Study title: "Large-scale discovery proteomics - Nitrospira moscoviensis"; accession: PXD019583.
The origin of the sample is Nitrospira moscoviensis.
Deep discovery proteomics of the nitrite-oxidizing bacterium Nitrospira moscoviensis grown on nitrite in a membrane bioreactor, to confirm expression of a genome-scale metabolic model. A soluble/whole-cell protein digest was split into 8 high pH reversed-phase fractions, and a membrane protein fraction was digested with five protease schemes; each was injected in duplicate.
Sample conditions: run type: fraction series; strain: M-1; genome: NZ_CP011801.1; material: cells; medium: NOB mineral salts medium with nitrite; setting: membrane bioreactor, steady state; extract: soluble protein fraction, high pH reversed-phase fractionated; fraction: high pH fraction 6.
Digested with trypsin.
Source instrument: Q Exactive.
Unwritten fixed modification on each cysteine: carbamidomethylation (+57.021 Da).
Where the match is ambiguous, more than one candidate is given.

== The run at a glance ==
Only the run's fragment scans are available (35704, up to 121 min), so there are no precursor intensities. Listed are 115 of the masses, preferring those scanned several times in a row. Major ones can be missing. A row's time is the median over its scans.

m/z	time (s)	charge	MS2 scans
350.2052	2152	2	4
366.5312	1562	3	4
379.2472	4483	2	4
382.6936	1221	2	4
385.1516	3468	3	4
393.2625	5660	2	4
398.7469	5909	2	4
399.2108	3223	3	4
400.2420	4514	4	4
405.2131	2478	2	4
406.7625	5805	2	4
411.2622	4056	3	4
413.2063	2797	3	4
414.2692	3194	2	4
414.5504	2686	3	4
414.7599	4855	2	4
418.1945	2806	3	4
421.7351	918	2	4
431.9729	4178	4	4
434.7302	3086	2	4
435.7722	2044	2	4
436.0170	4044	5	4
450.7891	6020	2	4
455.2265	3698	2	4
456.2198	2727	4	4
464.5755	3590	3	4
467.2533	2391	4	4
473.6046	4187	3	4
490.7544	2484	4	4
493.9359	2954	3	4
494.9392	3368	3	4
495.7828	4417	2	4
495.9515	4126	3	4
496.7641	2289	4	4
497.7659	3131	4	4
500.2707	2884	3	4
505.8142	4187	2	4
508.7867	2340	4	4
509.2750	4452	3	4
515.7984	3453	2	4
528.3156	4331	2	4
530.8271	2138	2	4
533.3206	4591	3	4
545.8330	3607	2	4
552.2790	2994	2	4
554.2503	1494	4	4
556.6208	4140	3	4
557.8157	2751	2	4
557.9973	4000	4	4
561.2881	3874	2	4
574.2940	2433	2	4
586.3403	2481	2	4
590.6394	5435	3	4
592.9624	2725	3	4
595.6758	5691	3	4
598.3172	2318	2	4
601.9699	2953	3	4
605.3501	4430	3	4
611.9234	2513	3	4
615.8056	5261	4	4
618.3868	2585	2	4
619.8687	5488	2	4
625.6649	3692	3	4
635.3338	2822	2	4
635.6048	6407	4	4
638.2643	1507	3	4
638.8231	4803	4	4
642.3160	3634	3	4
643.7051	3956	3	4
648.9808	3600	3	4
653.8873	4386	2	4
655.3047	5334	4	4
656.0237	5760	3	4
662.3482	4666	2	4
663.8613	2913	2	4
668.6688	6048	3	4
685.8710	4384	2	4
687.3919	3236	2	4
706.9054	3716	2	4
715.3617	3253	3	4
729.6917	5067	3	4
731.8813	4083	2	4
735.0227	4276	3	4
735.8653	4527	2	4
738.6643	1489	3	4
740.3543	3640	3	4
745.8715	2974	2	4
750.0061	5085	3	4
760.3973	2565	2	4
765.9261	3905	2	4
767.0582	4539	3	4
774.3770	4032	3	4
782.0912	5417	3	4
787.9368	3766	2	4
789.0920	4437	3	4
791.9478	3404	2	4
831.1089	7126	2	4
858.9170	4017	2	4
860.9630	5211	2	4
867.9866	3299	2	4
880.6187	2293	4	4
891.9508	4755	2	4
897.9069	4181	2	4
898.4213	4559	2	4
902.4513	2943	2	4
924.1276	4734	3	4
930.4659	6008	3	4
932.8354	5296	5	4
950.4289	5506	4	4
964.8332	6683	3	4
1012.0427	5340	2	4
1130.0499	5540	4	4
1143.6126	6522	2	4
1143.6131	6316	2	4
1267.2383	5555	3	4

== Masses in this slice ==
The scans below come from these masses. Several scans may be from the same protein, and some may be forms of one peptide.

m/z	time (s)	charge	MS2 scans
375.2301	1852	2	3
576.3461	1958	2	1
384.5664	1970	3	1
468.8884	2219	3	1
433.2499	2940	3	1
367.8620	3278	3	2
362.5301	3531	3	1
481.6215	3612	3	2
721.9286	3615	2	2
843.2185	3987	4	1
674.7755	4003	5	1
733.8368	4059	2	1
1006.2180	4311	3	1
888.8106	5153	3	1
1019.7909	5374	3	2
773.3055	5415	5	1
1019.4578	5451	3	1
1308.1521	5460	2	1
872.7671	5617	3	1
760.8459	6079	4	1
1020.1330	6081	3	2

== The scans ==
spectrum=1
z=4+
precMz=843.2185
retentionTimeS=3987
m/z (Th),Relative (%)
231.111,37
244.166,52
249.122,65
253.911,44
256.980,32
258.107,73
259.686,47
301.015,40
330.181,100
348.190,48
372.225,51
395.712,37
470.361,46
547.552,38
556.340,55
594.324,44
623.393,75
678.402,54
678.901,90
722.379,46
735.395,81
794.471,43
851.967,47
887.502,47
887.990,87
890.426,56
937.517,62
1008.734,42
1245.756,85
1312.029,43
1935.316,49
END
What it could be:
1) FTVLIKPEPAAAGEAVADVDQPPKPAAALKQPK at M+2 | 90%
From: Uncharacterized protein (NITMOv2_0744, A0A0K2G8B8)
Identified fragments: 330.181 [b3-H2O]; 678.901 [y13-NH3²⁺]; 1245.756 [y12]; 623.393 [y12²⁺]; 258.107 [AGE internal]; 249.122 [b2]; 556.340 [b5-H2O]; 244.166 [y2]; 372.225 [y3]; 348.190 [b3]; 887.502 [y17²⁺]; 851.967 [y16²⁺]; 794.471 [y15²⁺]; 231.111 [b2-H2O]

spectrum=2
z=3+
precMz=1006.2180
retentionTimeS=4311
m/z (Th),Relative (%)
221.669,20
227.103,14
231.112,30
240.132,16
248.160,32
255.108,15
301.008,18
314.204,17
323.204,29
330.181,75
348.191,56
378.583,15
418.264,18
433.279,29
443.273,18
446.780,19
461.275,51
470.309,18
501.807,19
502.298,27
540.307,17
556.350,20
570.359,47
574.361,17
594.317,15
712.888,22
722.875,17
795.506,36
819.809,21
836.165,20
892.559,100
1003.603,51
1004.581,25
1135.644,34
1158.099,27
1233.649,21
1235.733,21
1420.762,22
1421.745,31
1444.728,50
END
What it could be:
1) FTVLIKPEPAAAGEAVADVDQPPKPAAALK at M+2 | 90%
From: Uncharacterized protein (NITMOv2_0744, A0A0K2G8B8)
Identified fragments: 892.559 [y9]; 330.181 [b3-H2O]; 348.191 [b3]; 461.275 [b4]; 570.359 [y6]; 795.506 [y8]; 1135.644 [y11]; 231.112 [b2-H2O]; 433.279 [a4]; 502.298 [y10-NH3²⁺]; 712.888 [b14²⁺]; 556.350 [b5-H2O]; 446.780 [y9²⁺]; 574.361 [b5]; 540.307 [b10-NH3²⁺]; 314.204 [y3-NH3]; 240.132 [PAA internal]; 227.103 [PE internal]

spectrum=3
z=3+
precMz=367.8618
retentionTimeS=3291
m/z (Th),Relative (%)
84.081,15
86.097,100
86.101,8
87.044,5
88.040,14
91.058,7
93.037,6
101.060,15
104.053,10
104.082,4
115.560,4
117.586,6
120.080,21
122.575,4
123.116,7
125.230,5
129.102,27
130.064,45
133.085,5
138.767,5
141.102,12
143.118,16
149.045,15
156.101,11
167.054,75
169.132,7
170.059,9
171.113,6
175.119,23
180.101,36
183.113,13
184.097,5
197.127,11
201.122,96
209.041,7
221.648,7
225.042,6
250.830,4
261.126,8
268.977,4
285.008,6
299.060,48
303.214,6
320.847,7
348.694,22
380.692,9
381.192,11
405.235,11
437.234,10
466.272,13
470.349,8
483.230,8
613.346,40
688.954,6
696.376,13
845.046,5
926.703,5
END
What it could be:
1) DLLM[Oxidation]FYKR | 99%
From: CBS domain-containing protein (NITMOv2_1735, A0A0K2GB32)
Identified fragments: 86.097 [Imm-L/I]; 201.122 [a2]; 613.346 [y4]; 175.119 [y1]; 348.694 [y5-CH4SO²⁺]; 120.080 [Imm-F]; 84.081 [Imm-K-NH3]; 88.040 [a1]; 696.376 [y5-CH4SO]; 466.272 [y3]; 405.235 [y6-CH4SO²⁺]; 437.234 [y6²⁺]; 104.053 [Imm-M]; 380.692 [y5²⁺]; 303.214 [y2]

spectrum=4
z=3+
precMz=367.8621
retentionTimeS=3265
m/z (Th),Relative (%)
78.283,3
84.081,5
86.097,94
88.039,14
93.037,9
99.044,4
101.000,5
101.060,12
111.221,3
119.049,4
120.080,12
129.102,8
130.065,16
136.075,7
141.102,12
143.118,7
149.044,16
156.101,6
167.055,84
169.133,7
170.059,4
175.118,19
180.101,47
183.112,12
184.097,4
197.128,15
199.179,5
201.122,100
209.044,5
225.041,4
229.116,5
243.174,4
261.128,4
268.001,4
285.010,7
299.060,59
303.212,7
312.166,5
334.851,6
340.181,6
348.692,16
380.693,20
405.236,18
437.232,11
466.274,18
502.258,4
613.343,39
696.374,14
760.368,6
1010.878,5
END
The same precursor as scan 3 and at about the same time. Recurring here: that scan's y1, y2, y3, y4, y5²⁺ and y6²⁺.
What it could be:
1) DLLM[Oxidation]FYKR | 99%
From: CBS domain-containing protein (NITMOv2_1735, A0A0K2GB32)
Identified fragments: 201.122 [a2]; 86.097 [Imm-L/I]; 613.343 [y4]; 380.693 [y5²⁺]; 175.118 [y1]; 466.274 [y3]; 405.236 [y6-CH4SO²⁺]; 348.692 [y5-CH4SO²⁺]; 88.039 [a1]; 696.374 [y5-CH4SO]; 120.080 [Imm-F]; 437.232 [y6²⁺]; 136.075 [Imm-Y]; 303.212 [y2]; 760.368 [y5]; 84.081 [Imm-K-NH3]; 229.116 [b2]

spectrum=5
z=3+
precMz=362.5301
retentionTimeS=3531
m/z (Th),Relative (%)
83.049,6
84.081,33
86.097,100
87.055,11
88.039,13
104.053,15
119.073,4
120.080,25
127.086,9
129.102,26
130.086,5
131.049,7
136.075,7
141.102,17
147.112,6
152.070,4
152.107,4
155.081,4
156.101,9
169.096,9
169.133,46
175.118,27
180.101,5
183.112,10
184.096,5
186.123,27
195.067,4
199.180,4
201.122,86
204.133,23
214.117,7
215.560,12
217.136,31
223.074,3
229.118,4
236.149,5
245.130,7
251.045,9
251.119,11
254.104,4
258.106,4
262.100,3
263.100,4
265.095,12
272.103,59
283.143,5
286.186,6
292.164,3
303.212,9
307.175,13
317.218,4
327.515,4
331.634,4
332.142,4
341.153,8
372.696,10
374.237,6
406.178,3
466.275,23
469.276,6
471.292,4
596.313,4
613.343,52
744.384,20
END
Compared with scan 3, this peptide measures about 16.00 Da lighter. Recurring here: that scan's y1, y2, y3 and y4. Shifted by that mass, divided by the ion's charge: scan 3's y5²⁺ to 372.696.
What it could be:
1) DLLMFYKR | 99%
From: CBS domain-containing protein (NITMOv2_1735, A0A0K2GB32)
Identified fragments: 86.097 [Imm-L/I]; 201.122 [a2]; 613.343 [y4]; 84.081 [Imm-K-NH3]; 217.136 [LM-CO internal]; 175.118 [y1]; 120.080 [Imm-F]; 466.275 [y3]; 744.384 [y5]; 104.053 [Imm-M]; 307.175 [y4²⁺]; 88.039 [a1]; 372.696 [y5²⁺]; 303.212 [y2]; 245.130 [LM internal]; 136.075 [Imm-Y]; 286.186 [y2-NH3]; 229.118 [b2]; 596.313 [y4-NH3]; 292.164 [YK internal]

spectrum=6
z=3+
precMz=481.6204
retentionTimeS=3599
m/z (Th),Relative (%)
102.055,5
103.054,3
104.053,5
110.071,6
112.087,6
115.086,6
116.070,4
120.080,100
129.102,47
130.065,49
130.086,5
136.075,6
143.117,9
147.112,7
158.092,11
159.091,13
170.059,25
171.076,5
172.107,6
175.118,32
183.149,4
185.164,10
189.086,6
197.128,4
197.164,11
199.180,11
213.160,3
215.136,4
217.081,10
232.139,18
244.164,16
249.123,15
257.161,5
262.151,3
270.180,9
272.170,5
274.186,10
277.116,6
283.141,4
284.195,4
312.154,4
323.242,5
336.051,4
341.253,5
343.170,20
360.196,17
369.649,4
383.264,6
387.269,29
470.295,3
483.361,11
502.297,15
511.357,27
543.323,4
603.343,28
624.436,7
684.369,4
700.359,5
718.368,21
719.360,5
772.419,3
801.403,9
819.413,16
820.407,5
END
What it could be:
1) KLVGILTDTDIVR | 99%
From: CBS domain-containing protein (NITMOv2_1735, A0A0K2GB32)
Identified fragments: 175.118 [y1]; 387.269 [y3]; 603.343 [y5]; 511.357 [b5]; 718.368 [y6]; 819.413 [y7]; 502.297 [y4]; 158.092 [y1-NH3]; 483.361 [a5]; 274.186 [y2]; 270.180 [LVG internal]; 801.403 [y7-H2O]; 624.436 [b6]; 112.087 [Imm-R-NH3]; 383.264 [LVGI internal]; 323.242 [b3-H2O]; 700.359 [y6-H2O]; 257.161 [y2-NH3]; 341.253 [b3]; 284.195 [GIL internal]

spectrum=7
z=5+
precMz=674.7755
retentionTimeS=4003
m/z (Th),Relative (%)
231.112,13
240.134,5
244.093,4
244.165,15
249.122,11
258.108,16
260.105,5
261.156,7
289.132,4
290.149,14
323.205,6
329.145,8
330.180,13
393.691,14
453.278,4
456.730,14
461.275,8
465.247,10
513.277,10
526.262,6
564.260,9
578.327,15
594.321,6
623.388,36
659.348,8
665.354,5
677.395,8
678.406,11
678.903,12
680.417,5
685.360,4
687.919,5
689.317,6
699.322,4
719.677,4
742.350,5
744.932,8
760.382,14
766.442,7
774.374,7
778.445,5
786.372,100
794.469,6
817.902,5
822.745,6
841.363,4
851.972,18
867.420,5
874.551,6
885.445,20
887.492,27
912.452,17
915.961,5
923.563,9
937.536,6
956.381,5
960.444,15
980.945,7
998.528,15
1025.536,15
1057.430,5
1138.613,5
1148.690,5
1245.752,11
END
What it could be:
1) FTVLIKPEPAAAGEAVADVDQPPKPAAALKQPK at M+2 | 90%
From: Uncharacterized protein (NITMOv2_0744, A0A0K2G8B8)
Identified fragments: 623.388 [y12²⁺]; 887.492 [y17²⁺]; 851.972 [y16²⁺]; 258.108 [AGE internal]; 244.165 [y2]; 231.112 [b2-H2O]; 330.180 [b3-H2O]; 678.903 [y13-NH3²⁺]; 1245.752 [y12]; 249.122 [b2]; 923.563 [y9]; 461.275 [b4]; 329.145 [AAGE internal]; 744.932 [y14²⁺]; 323.205 [PPK internal]; 794.469 [y15²⁺]; 240.134 [PAA internal]

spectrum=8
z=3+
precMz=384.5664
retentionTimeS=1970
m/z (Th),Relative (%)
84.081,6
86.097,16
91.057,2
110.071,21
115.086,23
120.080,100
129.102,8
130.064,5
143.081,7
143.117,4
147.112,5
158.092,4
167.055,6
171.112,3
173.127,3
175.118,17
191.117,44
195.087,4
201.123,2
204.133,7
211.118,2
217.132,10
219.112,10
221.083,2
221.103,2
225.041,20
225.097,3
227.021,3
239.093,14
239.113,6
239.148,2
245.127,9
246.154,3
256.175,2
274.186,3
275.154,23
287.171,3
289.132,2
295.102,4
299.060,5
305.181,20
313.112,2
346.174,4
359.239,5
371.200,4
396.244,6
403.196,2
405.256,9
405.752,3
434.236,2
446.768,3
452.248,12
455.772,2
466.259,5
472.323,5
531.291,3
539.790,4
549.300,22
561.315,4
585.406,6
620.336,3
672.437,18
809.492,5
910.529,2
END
What it could be:
1) AAVTHSLLLAR | 99%
From: HTH cro/C1-type domain-containing protein (NITMOv2_3131, A0A0K2GEZ4)
Identified fragments: 115.086 [a2]; 110.071 [Imm-H]; 672.437 [y6]; 175.118 [y1]; 86.097 [Imm-L/I]; 405.256 [y7²⁺]; 143.081 [b2]; 585.406 [y5]; 396.244 [y7-H2O²⁺]; 359.239 [y3]; 472.323 [y4]; 809.492 [y7]; 158.092 [y1-NH3]; 246.154 [y2]; 446.768 [y8-H2O²⁺]; 455.772 [y8²⁺]
Further peaks fit a co-eluting peptide: FAPFTGK (2+, m/z 384.21): 147.112 [y1]; 204.133 [y2]; 219.112 [b2]; 305.181 [y3]; 452.248 [y4]; 549.300 [y5]; 620.336 [y6]

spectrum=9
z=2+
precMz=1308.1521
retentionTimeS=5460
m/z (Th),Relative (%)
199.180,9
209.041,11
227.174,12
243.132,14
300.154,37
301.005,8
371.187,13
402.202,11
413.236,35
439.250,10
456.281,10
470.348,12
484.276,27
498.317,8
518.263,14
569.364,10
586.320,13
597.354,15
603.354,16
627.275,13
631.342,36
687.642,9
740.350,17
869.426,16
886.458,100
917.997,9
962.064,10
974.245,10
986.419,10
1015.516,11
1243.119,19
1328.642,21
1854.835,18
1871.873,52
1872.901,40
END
What it could be:
1) GLEILAFPANNFGQQEPGTNQEIK | 90%
From: Glutathione peroxidase (gpo, A0A0K2GAD2)
Identified fragments: 886.458 [y8]; 1871.873 [y17]; 300.154 [b3]; 631.342 [y5]; 413.236 [b4]; 1328.642 [y12]; 1854.835 [y17-NH3]; 869.426 [y8-NH3]; 597.354 [b6]; 243.132 [LE internal]; 371.187 [QEI internal]; 227.174 [IL internal]; 1015.516 [y9]; 569.364 [a6]; 199.180 [IL-CO internal]

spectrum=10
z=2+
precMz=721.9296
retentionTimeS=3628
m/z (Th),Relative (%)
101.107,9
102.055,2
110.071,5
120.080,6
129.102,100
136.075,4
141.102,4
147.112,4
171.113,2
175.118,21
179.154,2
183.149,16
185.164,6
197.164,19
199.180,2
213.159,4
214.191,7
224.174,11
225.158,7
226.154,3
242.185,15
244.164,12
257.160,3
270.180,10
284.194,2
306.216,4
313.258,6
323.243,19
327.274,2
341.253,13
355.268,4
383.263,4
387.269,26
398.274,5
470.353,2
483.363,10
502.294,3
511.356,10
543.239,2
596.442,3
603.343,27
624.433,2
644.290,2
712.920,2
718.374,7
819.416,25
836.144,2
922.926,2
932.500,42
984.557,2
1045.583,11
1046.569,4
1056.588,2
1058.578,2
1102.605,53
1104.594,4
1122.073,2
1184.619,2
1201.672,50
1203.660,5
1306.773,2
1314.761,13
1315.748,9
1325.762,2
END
Same neutral mass as scan 6, in a different charge state and at about the same time. Shared peaks include scan 6's b3, b5, y1, y3, y4, y5, y6 and y7.
What it could be:
1) KLVGILTDTDIVR | 99%
From: CBS domain-containing protein (NITMOv2_1735, A0A0K2GB32)
Identified fragments: 1102.605 [y10]; 1201.672 [y11]; 932.500 [y8]; 603.343 [y5]; 387.269 [y3]; 819.416 [y7]; 175.118 [y1]; 323.243 [b3-H2O]; 242.185 [b2]; 341.253 [b3]; 1314.761 [y12]; 224.174 [b2-H2O]; 1045.583 [y9]; 483.363 [a5]; 511.356 [b5]; 270.180 [LVG internal]; 101.107 [a1]; 225.158 [b2-NH3]; 718.374 [y6]; 214.191 [a2]; 185.164 [LV-CO internal]; 313.258 [a3]; 398.274 [b4]; 213.159 [LV internal]; 383.263 [LVGI internal]; 257.160 [y2-NH3]; 502.294 [y4]; 171.113 [GI internal]; 1056.588 [b10]; 284.194 [GIL internal]; 712.920 [parent-H2O²⁺]

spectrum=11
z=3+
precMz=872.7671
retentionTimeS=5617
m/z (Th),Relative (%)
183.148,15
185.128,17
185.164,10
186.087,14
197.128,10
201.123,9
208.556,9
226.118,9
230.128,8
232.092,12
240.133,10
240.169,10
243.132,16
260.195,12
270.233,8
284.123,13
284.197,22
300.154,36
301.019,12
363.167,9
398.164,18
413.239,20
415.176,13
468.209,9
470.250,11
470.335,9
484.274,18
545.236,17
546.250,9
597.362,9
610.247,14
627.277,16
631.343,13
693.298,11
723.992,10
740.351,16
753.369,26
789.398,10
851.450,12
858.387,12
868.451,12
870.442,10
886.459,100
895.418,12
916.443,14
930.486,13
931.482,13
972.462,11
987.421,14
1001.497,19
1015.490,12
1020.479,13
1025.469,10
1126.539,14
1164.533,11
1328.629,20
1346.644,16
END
What it could be:
1) GLEILAFPAN[Deamidated]NFGQQEPGTNQEIK | 40%
2) GLEILAFPANN[Deamidated]FGQQEPGTNQEIK | 30%
3) GLEILAFPANNFGQQEPGTNQEIK at M+1 | 15%
From: Glutathione peroxidase (gpo, A0A0K2GAD2)
Identified fragments for the first candidate: 886.459 [y8]; 300.154 [b3]; 413.239 [b4]; 1328.629 [y12]; 398.164 [PAN[Deamidated]N internal]; 545.236 [PAN[Deamidated]NF internal]; 1126.539 [y10-NH3]; 284.123 [PAN[Deamidated] internal]; 631.343 [y5]; 868.451 [y8-H2O]; 260.195 [y2]; 1015.490 [y9]; 789.398 [y7]; 597.362 [b6]

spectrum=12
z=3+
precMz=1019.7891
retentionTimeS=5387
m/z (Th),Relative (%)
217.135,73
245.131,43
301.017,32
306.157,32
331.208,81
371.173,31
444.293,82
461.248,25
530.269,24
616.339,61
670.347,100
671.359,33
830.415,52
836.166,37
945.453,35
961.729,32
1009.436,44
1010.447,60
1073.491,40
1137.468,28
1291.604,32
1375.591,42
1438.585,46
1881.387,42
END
What it could be:
1) IMTSPICTIEGSQTVDDAQDMM[Oxidation]GDLGVR at M+1 | 50%
2) IMTSPICTIEGSQTVDDAQDM[Oxidation]MGDLGVR at M+1 | 40%
From: CBS domain-containing protein (NITMOv2_1735, A0A0K2GB32)
Identified fragments for the first candidate: 444.293 [y4]; 331.208 [y3]; 217.135 [a2]; 616.339 [y6]; 1010.447 [y9 iso1]; 830.415 [y8-CH4SO]; 1438.585 [y13]; 1009.436 [y9]; 245.131 [b2]; 371.173 [PIC internal]; 530.269 [b5]

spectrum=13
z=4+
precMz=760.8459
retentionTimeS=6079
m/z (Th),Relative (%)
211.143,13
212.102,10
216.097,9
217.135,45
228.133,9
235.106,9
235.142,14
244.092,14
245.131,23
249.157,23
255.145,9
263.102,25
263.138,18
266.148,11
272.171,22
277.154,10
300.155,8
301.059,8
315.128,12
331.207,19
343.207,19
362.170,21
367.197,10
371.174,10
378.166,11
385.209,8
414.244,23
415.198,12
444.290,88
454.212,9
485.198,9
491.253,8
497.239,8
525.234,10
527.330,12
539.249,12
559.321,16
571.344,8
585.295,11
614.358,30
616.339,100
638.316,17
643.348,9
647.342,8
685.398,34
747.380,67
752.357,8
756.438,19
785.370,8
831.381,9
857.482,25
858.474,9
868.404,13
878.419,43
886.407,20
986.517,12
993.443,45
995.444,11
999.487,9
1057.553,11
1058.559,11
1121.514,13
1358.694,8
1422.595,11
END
What it could be:
1) IMTSPICTIEGSQTVDDAQDMMGDLGVR | 90%
From: CBS domain-containing protein (NITMOv2_1735, A0A0K2GB32)
Identified fragments: 616.339 [y6]; 444.290 [y4]; 747.380 [y7]; 993.443 [y9]; 217.135 [a2]; 878.419 [y8]; 245.131 [b2]; 886.407 [b8-H2O]; 331.207 [y3]; 559.321 [y5]; 244.092 [QD internal]; 211.143 [PI internal]; 1121.514 [y10]; 415.198 [b4-H2O]; 315.128 [DAQ internal]; 1422.595 [y13]; 371.174 [PIC internal]; 643.348 [b6]; 216.097 [SQ internal]; 999.487 [b9-H2O]; 385.209 [DLGV internal]; 785.370 [b7-H2O]; 300.155 [IEG internal]

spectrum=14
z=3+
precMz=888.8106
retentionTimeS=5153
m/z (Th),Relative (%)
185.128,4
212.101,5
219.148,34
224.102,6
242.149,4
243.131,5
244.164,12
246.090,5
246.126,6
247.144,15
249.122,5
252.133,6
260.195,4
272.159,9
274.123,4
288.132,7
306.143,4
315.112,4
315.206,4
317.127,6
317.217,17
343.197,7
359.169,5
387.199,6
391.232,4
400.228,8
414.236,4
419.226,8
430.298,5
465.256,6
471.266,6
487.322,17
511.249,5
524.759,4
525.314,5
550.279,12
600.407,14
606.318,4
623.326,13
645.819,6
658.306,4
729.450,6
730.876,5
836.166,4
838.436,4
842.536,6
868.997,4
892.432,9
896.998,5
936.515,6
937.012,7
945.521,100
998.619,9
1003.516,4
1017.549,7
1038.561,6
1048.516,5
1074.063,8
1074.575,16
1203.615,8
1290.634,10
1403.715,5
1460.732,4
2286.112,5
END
What it could be:
1) VFTGLAADPGPGRPAGSDGVIEIGLGLK | 90%
From: Uncharacterized protein (NITMOv2_0744, A0A0K2G8B8)
Identified fragments: 945.521 [y20²⁺]; 219.148 [a2]; 487.322 [y5]; 317.217 [y3]; 247.144 [b2]; 600.407 [y6]; 244.164 [y5²⁺]; 998.619 [y10]; 272.159 [TGL internal]; 419.226 [FTGL internal]; 1074.063 [y23²⁺]; 937.012 [y20-NH3²⁺]; 288.132 [FTG-H2O internal]; 343.197 [TGLA internal]; 842.536 [y8]; 1038.561 [y22²⁺]; 465.256 [PGPGR internal]; 729.450 [y7]; 387.199 [b4-H2O]; 936.515 [y20-H2O²⁺]; 252.133 [PGP internal]; 249.122 [FT internal]; 212.101 [GPG internal]; 243.131 [IE internal]; 430.298 [y4]; 896.998 [y19²⁺]; 185.128 [LA internal]; 242.149 [GLA internal]; 260.195 [y2]; 306.143 [FTG internal]

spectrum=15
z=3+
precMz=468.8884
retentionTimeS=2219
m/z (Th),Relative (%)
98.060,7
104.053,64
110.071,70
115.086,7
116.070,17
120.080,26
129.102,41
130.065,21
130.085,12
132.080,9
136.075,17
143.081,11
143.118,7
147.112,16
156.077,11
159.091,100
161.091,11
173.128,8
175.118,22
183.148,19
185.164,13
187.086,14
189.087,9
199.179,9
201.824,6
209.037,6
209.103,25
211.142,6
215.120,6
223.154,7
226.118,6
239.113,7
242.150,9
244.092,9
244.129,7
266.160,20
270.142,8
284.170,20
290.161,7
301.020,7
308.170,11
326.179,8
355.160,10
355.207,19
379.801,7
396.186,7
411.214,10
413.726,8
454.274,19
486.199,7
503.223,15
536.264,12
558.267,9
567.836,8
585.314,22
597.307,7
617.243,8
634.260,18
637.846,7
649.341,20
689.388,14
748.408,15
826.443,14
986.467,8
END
What it could be:
1) KDQMMWMVAHK | 99%
From: Uncharacterized protein (NITMOv2_0744, A0A0K2G8B8)
Identified fragments: 159.091 [Imm-W]; 110.071 [Imm-H]; 104.053 [Imm-M]; 129.102 [y1-H2O]; 209.103 [AH internal]; 585.314 [y5]; 284.170 [y2]; 266.160 [y2-H2O]; 355.207 [y3]; 454.274 [y4]; 634.260 [b5]; 147.112 [y1]; 503.223 [b4]; 130.085 [y1-NH3]; 308.170 [VAH internal]; 355.160 [b3-NH3]; 244.092 [DQ internal]; 617.243 [b5-NH3]; 244.129 [b2]; 486.199 [b4-NH3]; 226.118 [b2-H2O]

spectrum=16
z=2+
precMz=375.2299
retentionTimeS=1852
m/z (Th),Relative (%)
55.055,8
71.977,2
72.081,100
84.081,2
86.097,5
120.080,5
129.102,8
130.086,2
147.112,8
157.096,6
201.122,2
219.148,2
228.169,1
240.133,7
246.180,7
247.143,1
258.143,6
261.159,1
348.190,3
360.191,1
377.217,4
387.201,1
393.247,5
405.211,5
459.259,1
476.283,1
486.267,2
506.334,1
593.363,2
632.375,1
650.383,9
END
What it could be:
1) VGSLFVK | 99%
From: CBS domain-containing protein (NITMOv2_1735, A0A0K2GB32)
Identified fragments: 72.081 [Imm-V]; 650.383 [y6]; 129.102 [a2]; 147.112 [y1]; 240.133 [GSL-H2O internal]; 246.180 [y2]; 157.096 [b2]; 258.143 [GSL internal]; 120.080 [Imm-F]; 405.211 [GSLF internal]; 393.247 [y3]; 86.097 [Imm-L/I]; 348.190 [SLF internal]; 593.363 [y5]; 130.086 [y1-NH3]; 201.122 [SL internal]; 219.148 [FV-CO internal]; 84.081 [Imm-K-NH3]; 486.267 [b5-H2O]; 632.375 [y6-H2O]; 261.159 [LF internal]; 506.334 [y4]; 247.143 [FV internal]; 228.169 [y2-H2O]

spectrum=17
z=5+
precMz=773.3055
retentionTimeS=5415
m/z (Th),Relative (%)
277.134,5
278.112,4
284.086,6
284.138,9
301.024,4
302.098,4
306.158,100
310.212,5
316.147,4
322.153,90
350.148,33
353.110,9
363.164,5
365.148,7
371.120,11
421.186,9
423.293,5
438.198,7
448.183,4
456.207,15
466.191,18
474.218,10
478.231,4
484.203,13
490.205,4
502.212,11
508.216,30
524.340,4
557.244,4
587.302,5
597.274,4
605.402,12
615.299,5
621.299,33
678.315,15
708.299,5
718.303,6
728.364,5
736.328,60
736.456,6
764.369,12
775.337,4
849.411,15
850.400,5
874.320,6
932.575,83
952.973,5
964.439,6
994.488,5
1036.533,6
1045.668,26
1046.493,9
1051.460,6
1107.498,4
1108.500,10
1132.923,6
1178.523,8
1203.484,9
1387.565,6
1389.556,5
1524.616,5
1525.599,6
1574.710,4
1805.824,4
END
What it could be: no confident match

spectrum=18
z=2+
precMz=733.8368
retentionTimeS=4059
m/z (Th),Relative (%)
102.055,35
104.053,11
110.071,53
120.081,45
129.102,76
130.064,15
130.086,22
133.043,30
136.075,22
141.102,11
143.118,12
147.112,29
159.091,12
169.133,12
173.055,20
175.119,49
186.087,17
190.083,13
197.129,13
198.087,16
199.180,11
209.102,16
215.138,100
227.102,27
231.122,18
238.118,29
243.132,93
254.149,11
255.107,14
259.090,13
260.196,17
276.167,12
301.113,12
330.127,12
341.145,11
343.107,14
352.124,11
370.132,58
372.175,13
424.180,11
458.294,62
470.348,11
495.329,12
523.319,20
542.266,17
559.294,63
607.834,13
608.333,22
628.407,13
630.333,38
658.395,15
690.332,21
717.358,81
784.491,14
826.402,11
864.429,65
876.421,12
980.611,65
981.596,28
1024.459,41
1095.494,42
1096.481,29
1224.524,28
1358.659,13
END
What it could be:
1) LEEACFSAPWTR | 99%
From: Ribosomal-protein-alanine N-acetyltransferase (rimI, A0A0K2GAC1)
Identified fragments: 215.138 [a2]; 243.132 [b2]; 717.358 [y6]; 864.429 [y7]; 559.294 [y4]; 175.119 [y1]; 120.081 [Imm-F]; 1095.494 [y9]; 1024.459 [y8]; 630.333 [y5]; 102.055 [Imm-E]; 133.043 [Imm-C(cam)]; 1224.524 [y10]; 542.266 [y4-NH3]; 372.175 [b3]; 276.167 [y2]; 159.091 [Imm-W]; 330.127 [EEA internal]

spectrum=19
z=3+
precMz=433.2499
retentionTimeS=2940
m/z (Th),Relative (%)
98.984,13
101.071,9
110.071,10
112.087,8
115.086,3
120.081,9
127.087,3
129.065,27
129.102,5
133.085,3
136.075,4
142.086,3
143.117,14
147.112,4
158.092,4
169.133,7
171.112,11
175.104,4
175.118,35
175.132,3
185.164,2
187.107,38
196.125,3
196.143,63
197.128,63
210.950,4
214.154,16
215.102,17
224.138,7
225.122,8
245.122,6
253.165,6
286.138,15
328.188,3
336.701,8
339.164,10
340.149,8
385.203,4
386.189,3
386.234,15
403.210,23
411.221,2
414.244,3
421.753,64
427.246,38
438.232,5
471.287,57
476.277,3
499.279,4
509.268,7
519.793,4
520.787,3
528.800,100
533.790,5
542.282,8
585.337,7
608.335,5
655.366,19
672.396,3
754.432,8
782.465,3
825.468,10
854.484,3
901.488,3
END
What it could be:
1) QIDVAVLRPMR | 99%
From: Uncharacterized protein (NITMOv2_0744, A0A0K2G8B8)
Identified fragments: 528.800 [y9²⁺]; 421.753 [y7²⁺]; 471.287 [y8²⁺]; 427.246 [parent-H2O³⁺]; 187.107 [DV-CO internal]; 175.118 [y1]; 403.210 [y3]; 655.366 [y5-NH3]; 215.102 [DV internal]; 214.154 [a2]; 286.138 [DVA internal]; 386.234 [y6²⁺]; 143.117 [VA-CO internal]; 171.112 [VA internal]; 825.468 [y7-NH3]; 339.164 [b3-H2O]; 101.071 [a1]; 225.122 [b2-NH3]; 542.282 [y4-NH3]; 754.432 [y6-NH3]; 112.087 [Imm-R-NH3]; 340.149 [b3-NH3]; 336.701 [y5²⁺]; 224.138 [b2-H2O]; 585.337 [y10²⁺]; 509.268 [b5-H2O]; 438.232 [b4-H2O]; 608.335 [b6-H2O]; 158.092 [y1-NH3]; 385.203 [DVAV internal]; 519.793 [y9-H2O²⁺]; 328.188 [y5-NH3²⁺]; 672.396 [y5]

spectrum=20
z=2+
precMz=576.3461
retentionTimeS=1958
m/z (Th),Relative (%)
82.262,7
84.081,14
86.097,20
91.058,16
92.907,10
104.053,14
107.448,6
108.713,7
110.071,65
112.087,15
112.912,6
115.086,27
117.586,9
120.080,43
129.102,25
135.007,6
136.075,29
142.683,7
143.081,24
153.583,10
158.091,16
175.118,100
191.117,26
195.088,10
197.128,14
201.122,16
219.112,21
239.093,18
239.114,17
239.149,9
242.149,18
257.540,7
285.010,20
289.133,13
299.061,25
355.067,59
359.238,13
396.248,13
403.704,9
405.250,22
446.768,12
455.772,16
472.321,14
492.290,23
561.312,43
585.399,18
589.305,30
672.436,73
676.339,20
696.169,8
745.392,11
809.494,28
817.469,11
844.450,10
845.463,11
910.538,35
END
Same neutral mass as scan 8, in a different charge state and at about the same time. The peaks in common include that scan's y1, y3, y4, y5, y6, y7, y7²⁺ and y8²⁺.
What it could be:
1) AAVTHSLLLAR | 99%
From: HTH cro/C1-type domain-containing protein (NITMOv2_3131, A0A0K2GEZ4)
Identified fragments: 175.118 [y1]; 672.436 [y6]; 110.071 [Imm-H]; 910.538 [y8]; 809.494 [y7]; 115.086 [a2]; 143.081 [b2]; 405.250 [y7²⁺]; 86.097 [Imm-L/I]; 585.399 [y5]; 242.149 [b3]; 239.114 [TH internal]; 158.091 [y1-NH3]; 201.122 [VT internal]; 455.772 [y8²⁺]; 112.087 [Imm-R-NH3]; 472.321 [y4]; 359.238 [y3]; 396.248 [y7-H2O²⁺]; 446.768 [y8-H2O²⁺]

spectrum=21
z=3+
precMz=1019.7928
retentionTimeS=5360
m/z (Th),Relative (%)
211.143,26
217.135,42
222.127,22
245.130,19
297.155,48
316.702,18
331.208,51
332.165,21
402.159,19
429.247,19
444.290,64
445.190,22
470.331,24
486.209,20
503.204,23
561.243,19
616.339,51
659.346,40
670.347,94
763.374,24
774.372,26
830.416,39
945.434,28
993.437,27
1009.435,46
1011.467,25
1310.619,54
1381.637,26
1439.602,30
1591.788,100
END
What it could be:
1) IMTSPICTIEGSQTVDDAQDMM[Oxidation]GDLGVR at M+1 | 60%
From: CBS domain-containing protein (NITMOv2_1735, A0A0K2GB32), if the peptide is right
Identified fragments: 444.290 [y4]; 616.339 [y6]; 331.208 [y3]; 1009.435 [y9]; 217.135 [a2]; 830.416 [y8-CH4SO]; 763.374 [y7]; 245.130 [b2]; 402.159 [EGSQ internal]

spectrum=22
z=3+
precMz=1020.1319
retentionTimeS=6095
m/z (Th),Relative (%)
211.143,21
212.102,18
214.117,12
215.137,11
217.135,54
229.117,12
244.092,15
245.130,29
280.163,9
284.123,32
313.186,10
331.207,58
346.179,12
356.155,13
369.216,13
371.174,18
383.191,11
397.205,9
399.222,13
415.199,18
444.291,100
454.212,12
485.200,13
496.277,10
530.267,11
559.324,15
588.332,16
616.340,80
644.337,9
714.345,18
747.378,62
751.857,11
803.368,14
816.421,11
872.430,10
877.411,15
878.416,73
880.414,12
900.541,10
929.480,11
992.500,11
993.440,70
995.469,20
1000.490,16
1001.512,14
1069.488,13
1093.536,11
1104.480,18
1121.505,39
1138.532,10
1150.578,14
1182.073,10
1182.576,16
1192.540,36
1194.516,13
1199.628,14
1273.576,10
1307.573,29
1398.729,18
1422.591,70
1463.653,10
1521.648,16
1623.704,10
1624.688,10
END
What it could be:
1) IMTSP[Oxidation]ICTIEGSQTVDDAQDMMGDLGVR at M+2 | 85%
From: CBS domain-containing protein (NITMOv2_1735, A0A0K2GB32)
Identified fragments: 444.291 [y4]; 616.340 [y6]; 878.416 [y8]; 993.440 [y9]; 1422.591 [y13]; 747.378 [y7]; 331.207 [y3]; 217.135 [a2]; 1121.505 [y10]; 1192.540 [y11]; 245.130 [b2]; 1307.573 [y12]; 1104.480 [y10-NH3]; 415.199 [b4-H2O]; 1521.648 [y14]; 244.092 [QD internal]; 559.324 [y5]; 346.179 [b3]; 229.117 [DL internal]; 215.137 [TI internal]; 280.163 [y5²⁺]

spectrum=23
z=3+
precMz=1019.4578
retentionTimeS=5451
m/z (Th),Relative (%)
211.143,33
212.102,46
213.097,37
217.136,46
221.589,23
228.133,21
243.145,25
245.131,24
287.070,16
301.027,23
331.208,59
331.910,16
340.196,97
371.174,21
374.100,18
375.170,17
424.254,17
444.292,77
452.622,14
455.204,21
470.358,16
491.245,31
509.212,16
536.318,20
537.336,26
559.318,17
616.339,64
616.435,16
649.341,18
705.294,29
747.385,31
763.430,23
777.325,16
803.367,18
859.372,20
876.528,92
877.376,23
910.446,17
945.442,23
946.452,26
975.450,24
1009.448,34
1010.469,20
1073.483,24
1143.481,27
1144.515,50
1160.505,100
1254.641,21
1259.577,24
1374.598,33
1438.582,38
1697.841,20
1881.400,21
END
Against scan 13, the neutral mass is about 16.00 Da heavier. Shared peaks include that scan's b2, y3, y4, y5, y6 and y7. Moved by the same mass: scan 13's y9 to 1009.448, y13 to 1438.582.
What it could be:
1) IMTSPICTIEGSQTVDDAQDM[Oxidation]MGDLGVR | 85%
From: CBS domain-containing protein (NITMOv2_1735, A0A0K2GB32)
Identified fragments: 444.292 [y4]; 616.339 [y6]; 331.208 [y3]; 217.136 [a2]; 1438.582 [y13]; 1009.448 [y9]; 1374.598 [y13-CH4SO]; 747.385 [y7]; 946.452 [y9-CH4SO iso1]; 245.131 [b2]; 945.442 [y9-CH4SO]; 371.174 [PIC internal]; 559.318 [y5]; 375.170 [ICT internal]

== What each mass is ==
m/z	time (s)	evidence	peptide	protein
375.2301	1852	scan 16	VGSLFVK	CBS domain-containing protein (A0A0K2GB32)
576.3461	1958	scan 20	AAVTHSLLLAR	HTH cro/C1-type domain-containing protein (A0A0K2GEZ4)
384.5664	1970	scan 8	AAVTHSLLLAR	HTH cro/C1-type domain-containing protein (A0A0K2GEZ4)
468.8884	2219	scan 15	KDQMMWMVAHK	Uncharacterized protein (A0A0K2G8B8)
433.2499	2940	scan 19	QIDVAVLRPMR	Uncharacterized protein (A0A0K2G8B8)
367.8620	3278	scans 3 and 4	DLLM[Oxidation]FYKR	CBS domain-containing protein (A0A0K2GB32)
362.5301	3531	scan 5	DLLMFYKR	CBS domain-containing protein (A0A0K2GB32)
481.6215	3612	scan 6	KLVGILTDTDIVR	CBS domain-containing protein (A0A0K2GB32)
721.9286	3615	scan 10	KLVGILTDTDIVR	CBS domain-containing protein (A0A0K2GB32)
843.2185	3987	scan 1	FTVLIKPEPAAAGEAVADVDQPPKPAAALKQPK at M+2	Uncharacterized protein (A0A0K2G8B8)
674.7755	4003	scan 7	FTVLIKPEPAAAGEAVADVDQPPKPAAALKQPK at M+2	Uncharacterized protein (A0A0K2G8B8)
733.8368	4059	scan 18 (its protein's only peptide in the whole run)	LEEACFSAPWTR	rimI (rests on one peptide)
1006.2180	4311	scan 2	FTVLIKPEPAAAGEAVADVDQPPKPAAALK at M+2	Uncharacterized protein (A0A0K2G8B8)
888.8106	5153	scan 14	VFTGLAADPGPGRPAGSDGVIEIGLGLK	Uncharacterized protein (A0A0K2G8B8)
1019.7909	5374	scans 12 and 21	IMTSPICTIEGSQTVDDAQDMM[Oxidation]GDLGVR at M+1 (uncertain)	CBS domain-containing protein (A0A0K2GB32), if the peptide is right
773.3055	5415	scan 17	unassigned	-
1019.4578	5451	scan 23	IMTSPICTIEGSQTVDDAQDM[Oxidation]MGDLGVR	CBS domain-containing protein (A0A0K2GB32)
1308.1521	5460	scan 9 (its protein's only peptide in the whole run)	GLEILAFPANNFGQQEPGTNQEIK	gpo (rests on one peptide)
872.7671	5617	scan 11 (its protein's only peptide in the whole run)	GLEILAFPAN[Deamidated]NFGQQEPGTNQEIK (uncertain)	gpo (rests on one peptide)
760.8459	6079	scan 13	IMTSPICTIEGSQTVDDAQDMMGDLGVR	CBS domain-containing protein (A0A0K2GB32)
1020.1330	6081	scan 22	IMTSP[Oxidation]ICTIEGSQTVDDAQDMMGDLGVR at M+2	CBS domain-containing protein (A0A0K2GB32)

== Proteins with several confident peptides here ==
- Scans 1, 2, 7, 14, 15 and 19: 5 peptides of Uncharacterized protein (NITMOv2_0744, A0A0K2G8B8). These scans cover residues 87-125, 357-389 and 546-556 of its 666 residues.
- Scans 3, 4, 5, 6, 10, 12, 13, 16, 22 and 23: 4 peptides of CBS domain-containing protein (NITMOv2_1735, A0A0K2GB32). These scans cover residues 34-40, 44-56, 73-100 and 118-125 of its 144 residues. Scan 21 may belong here too.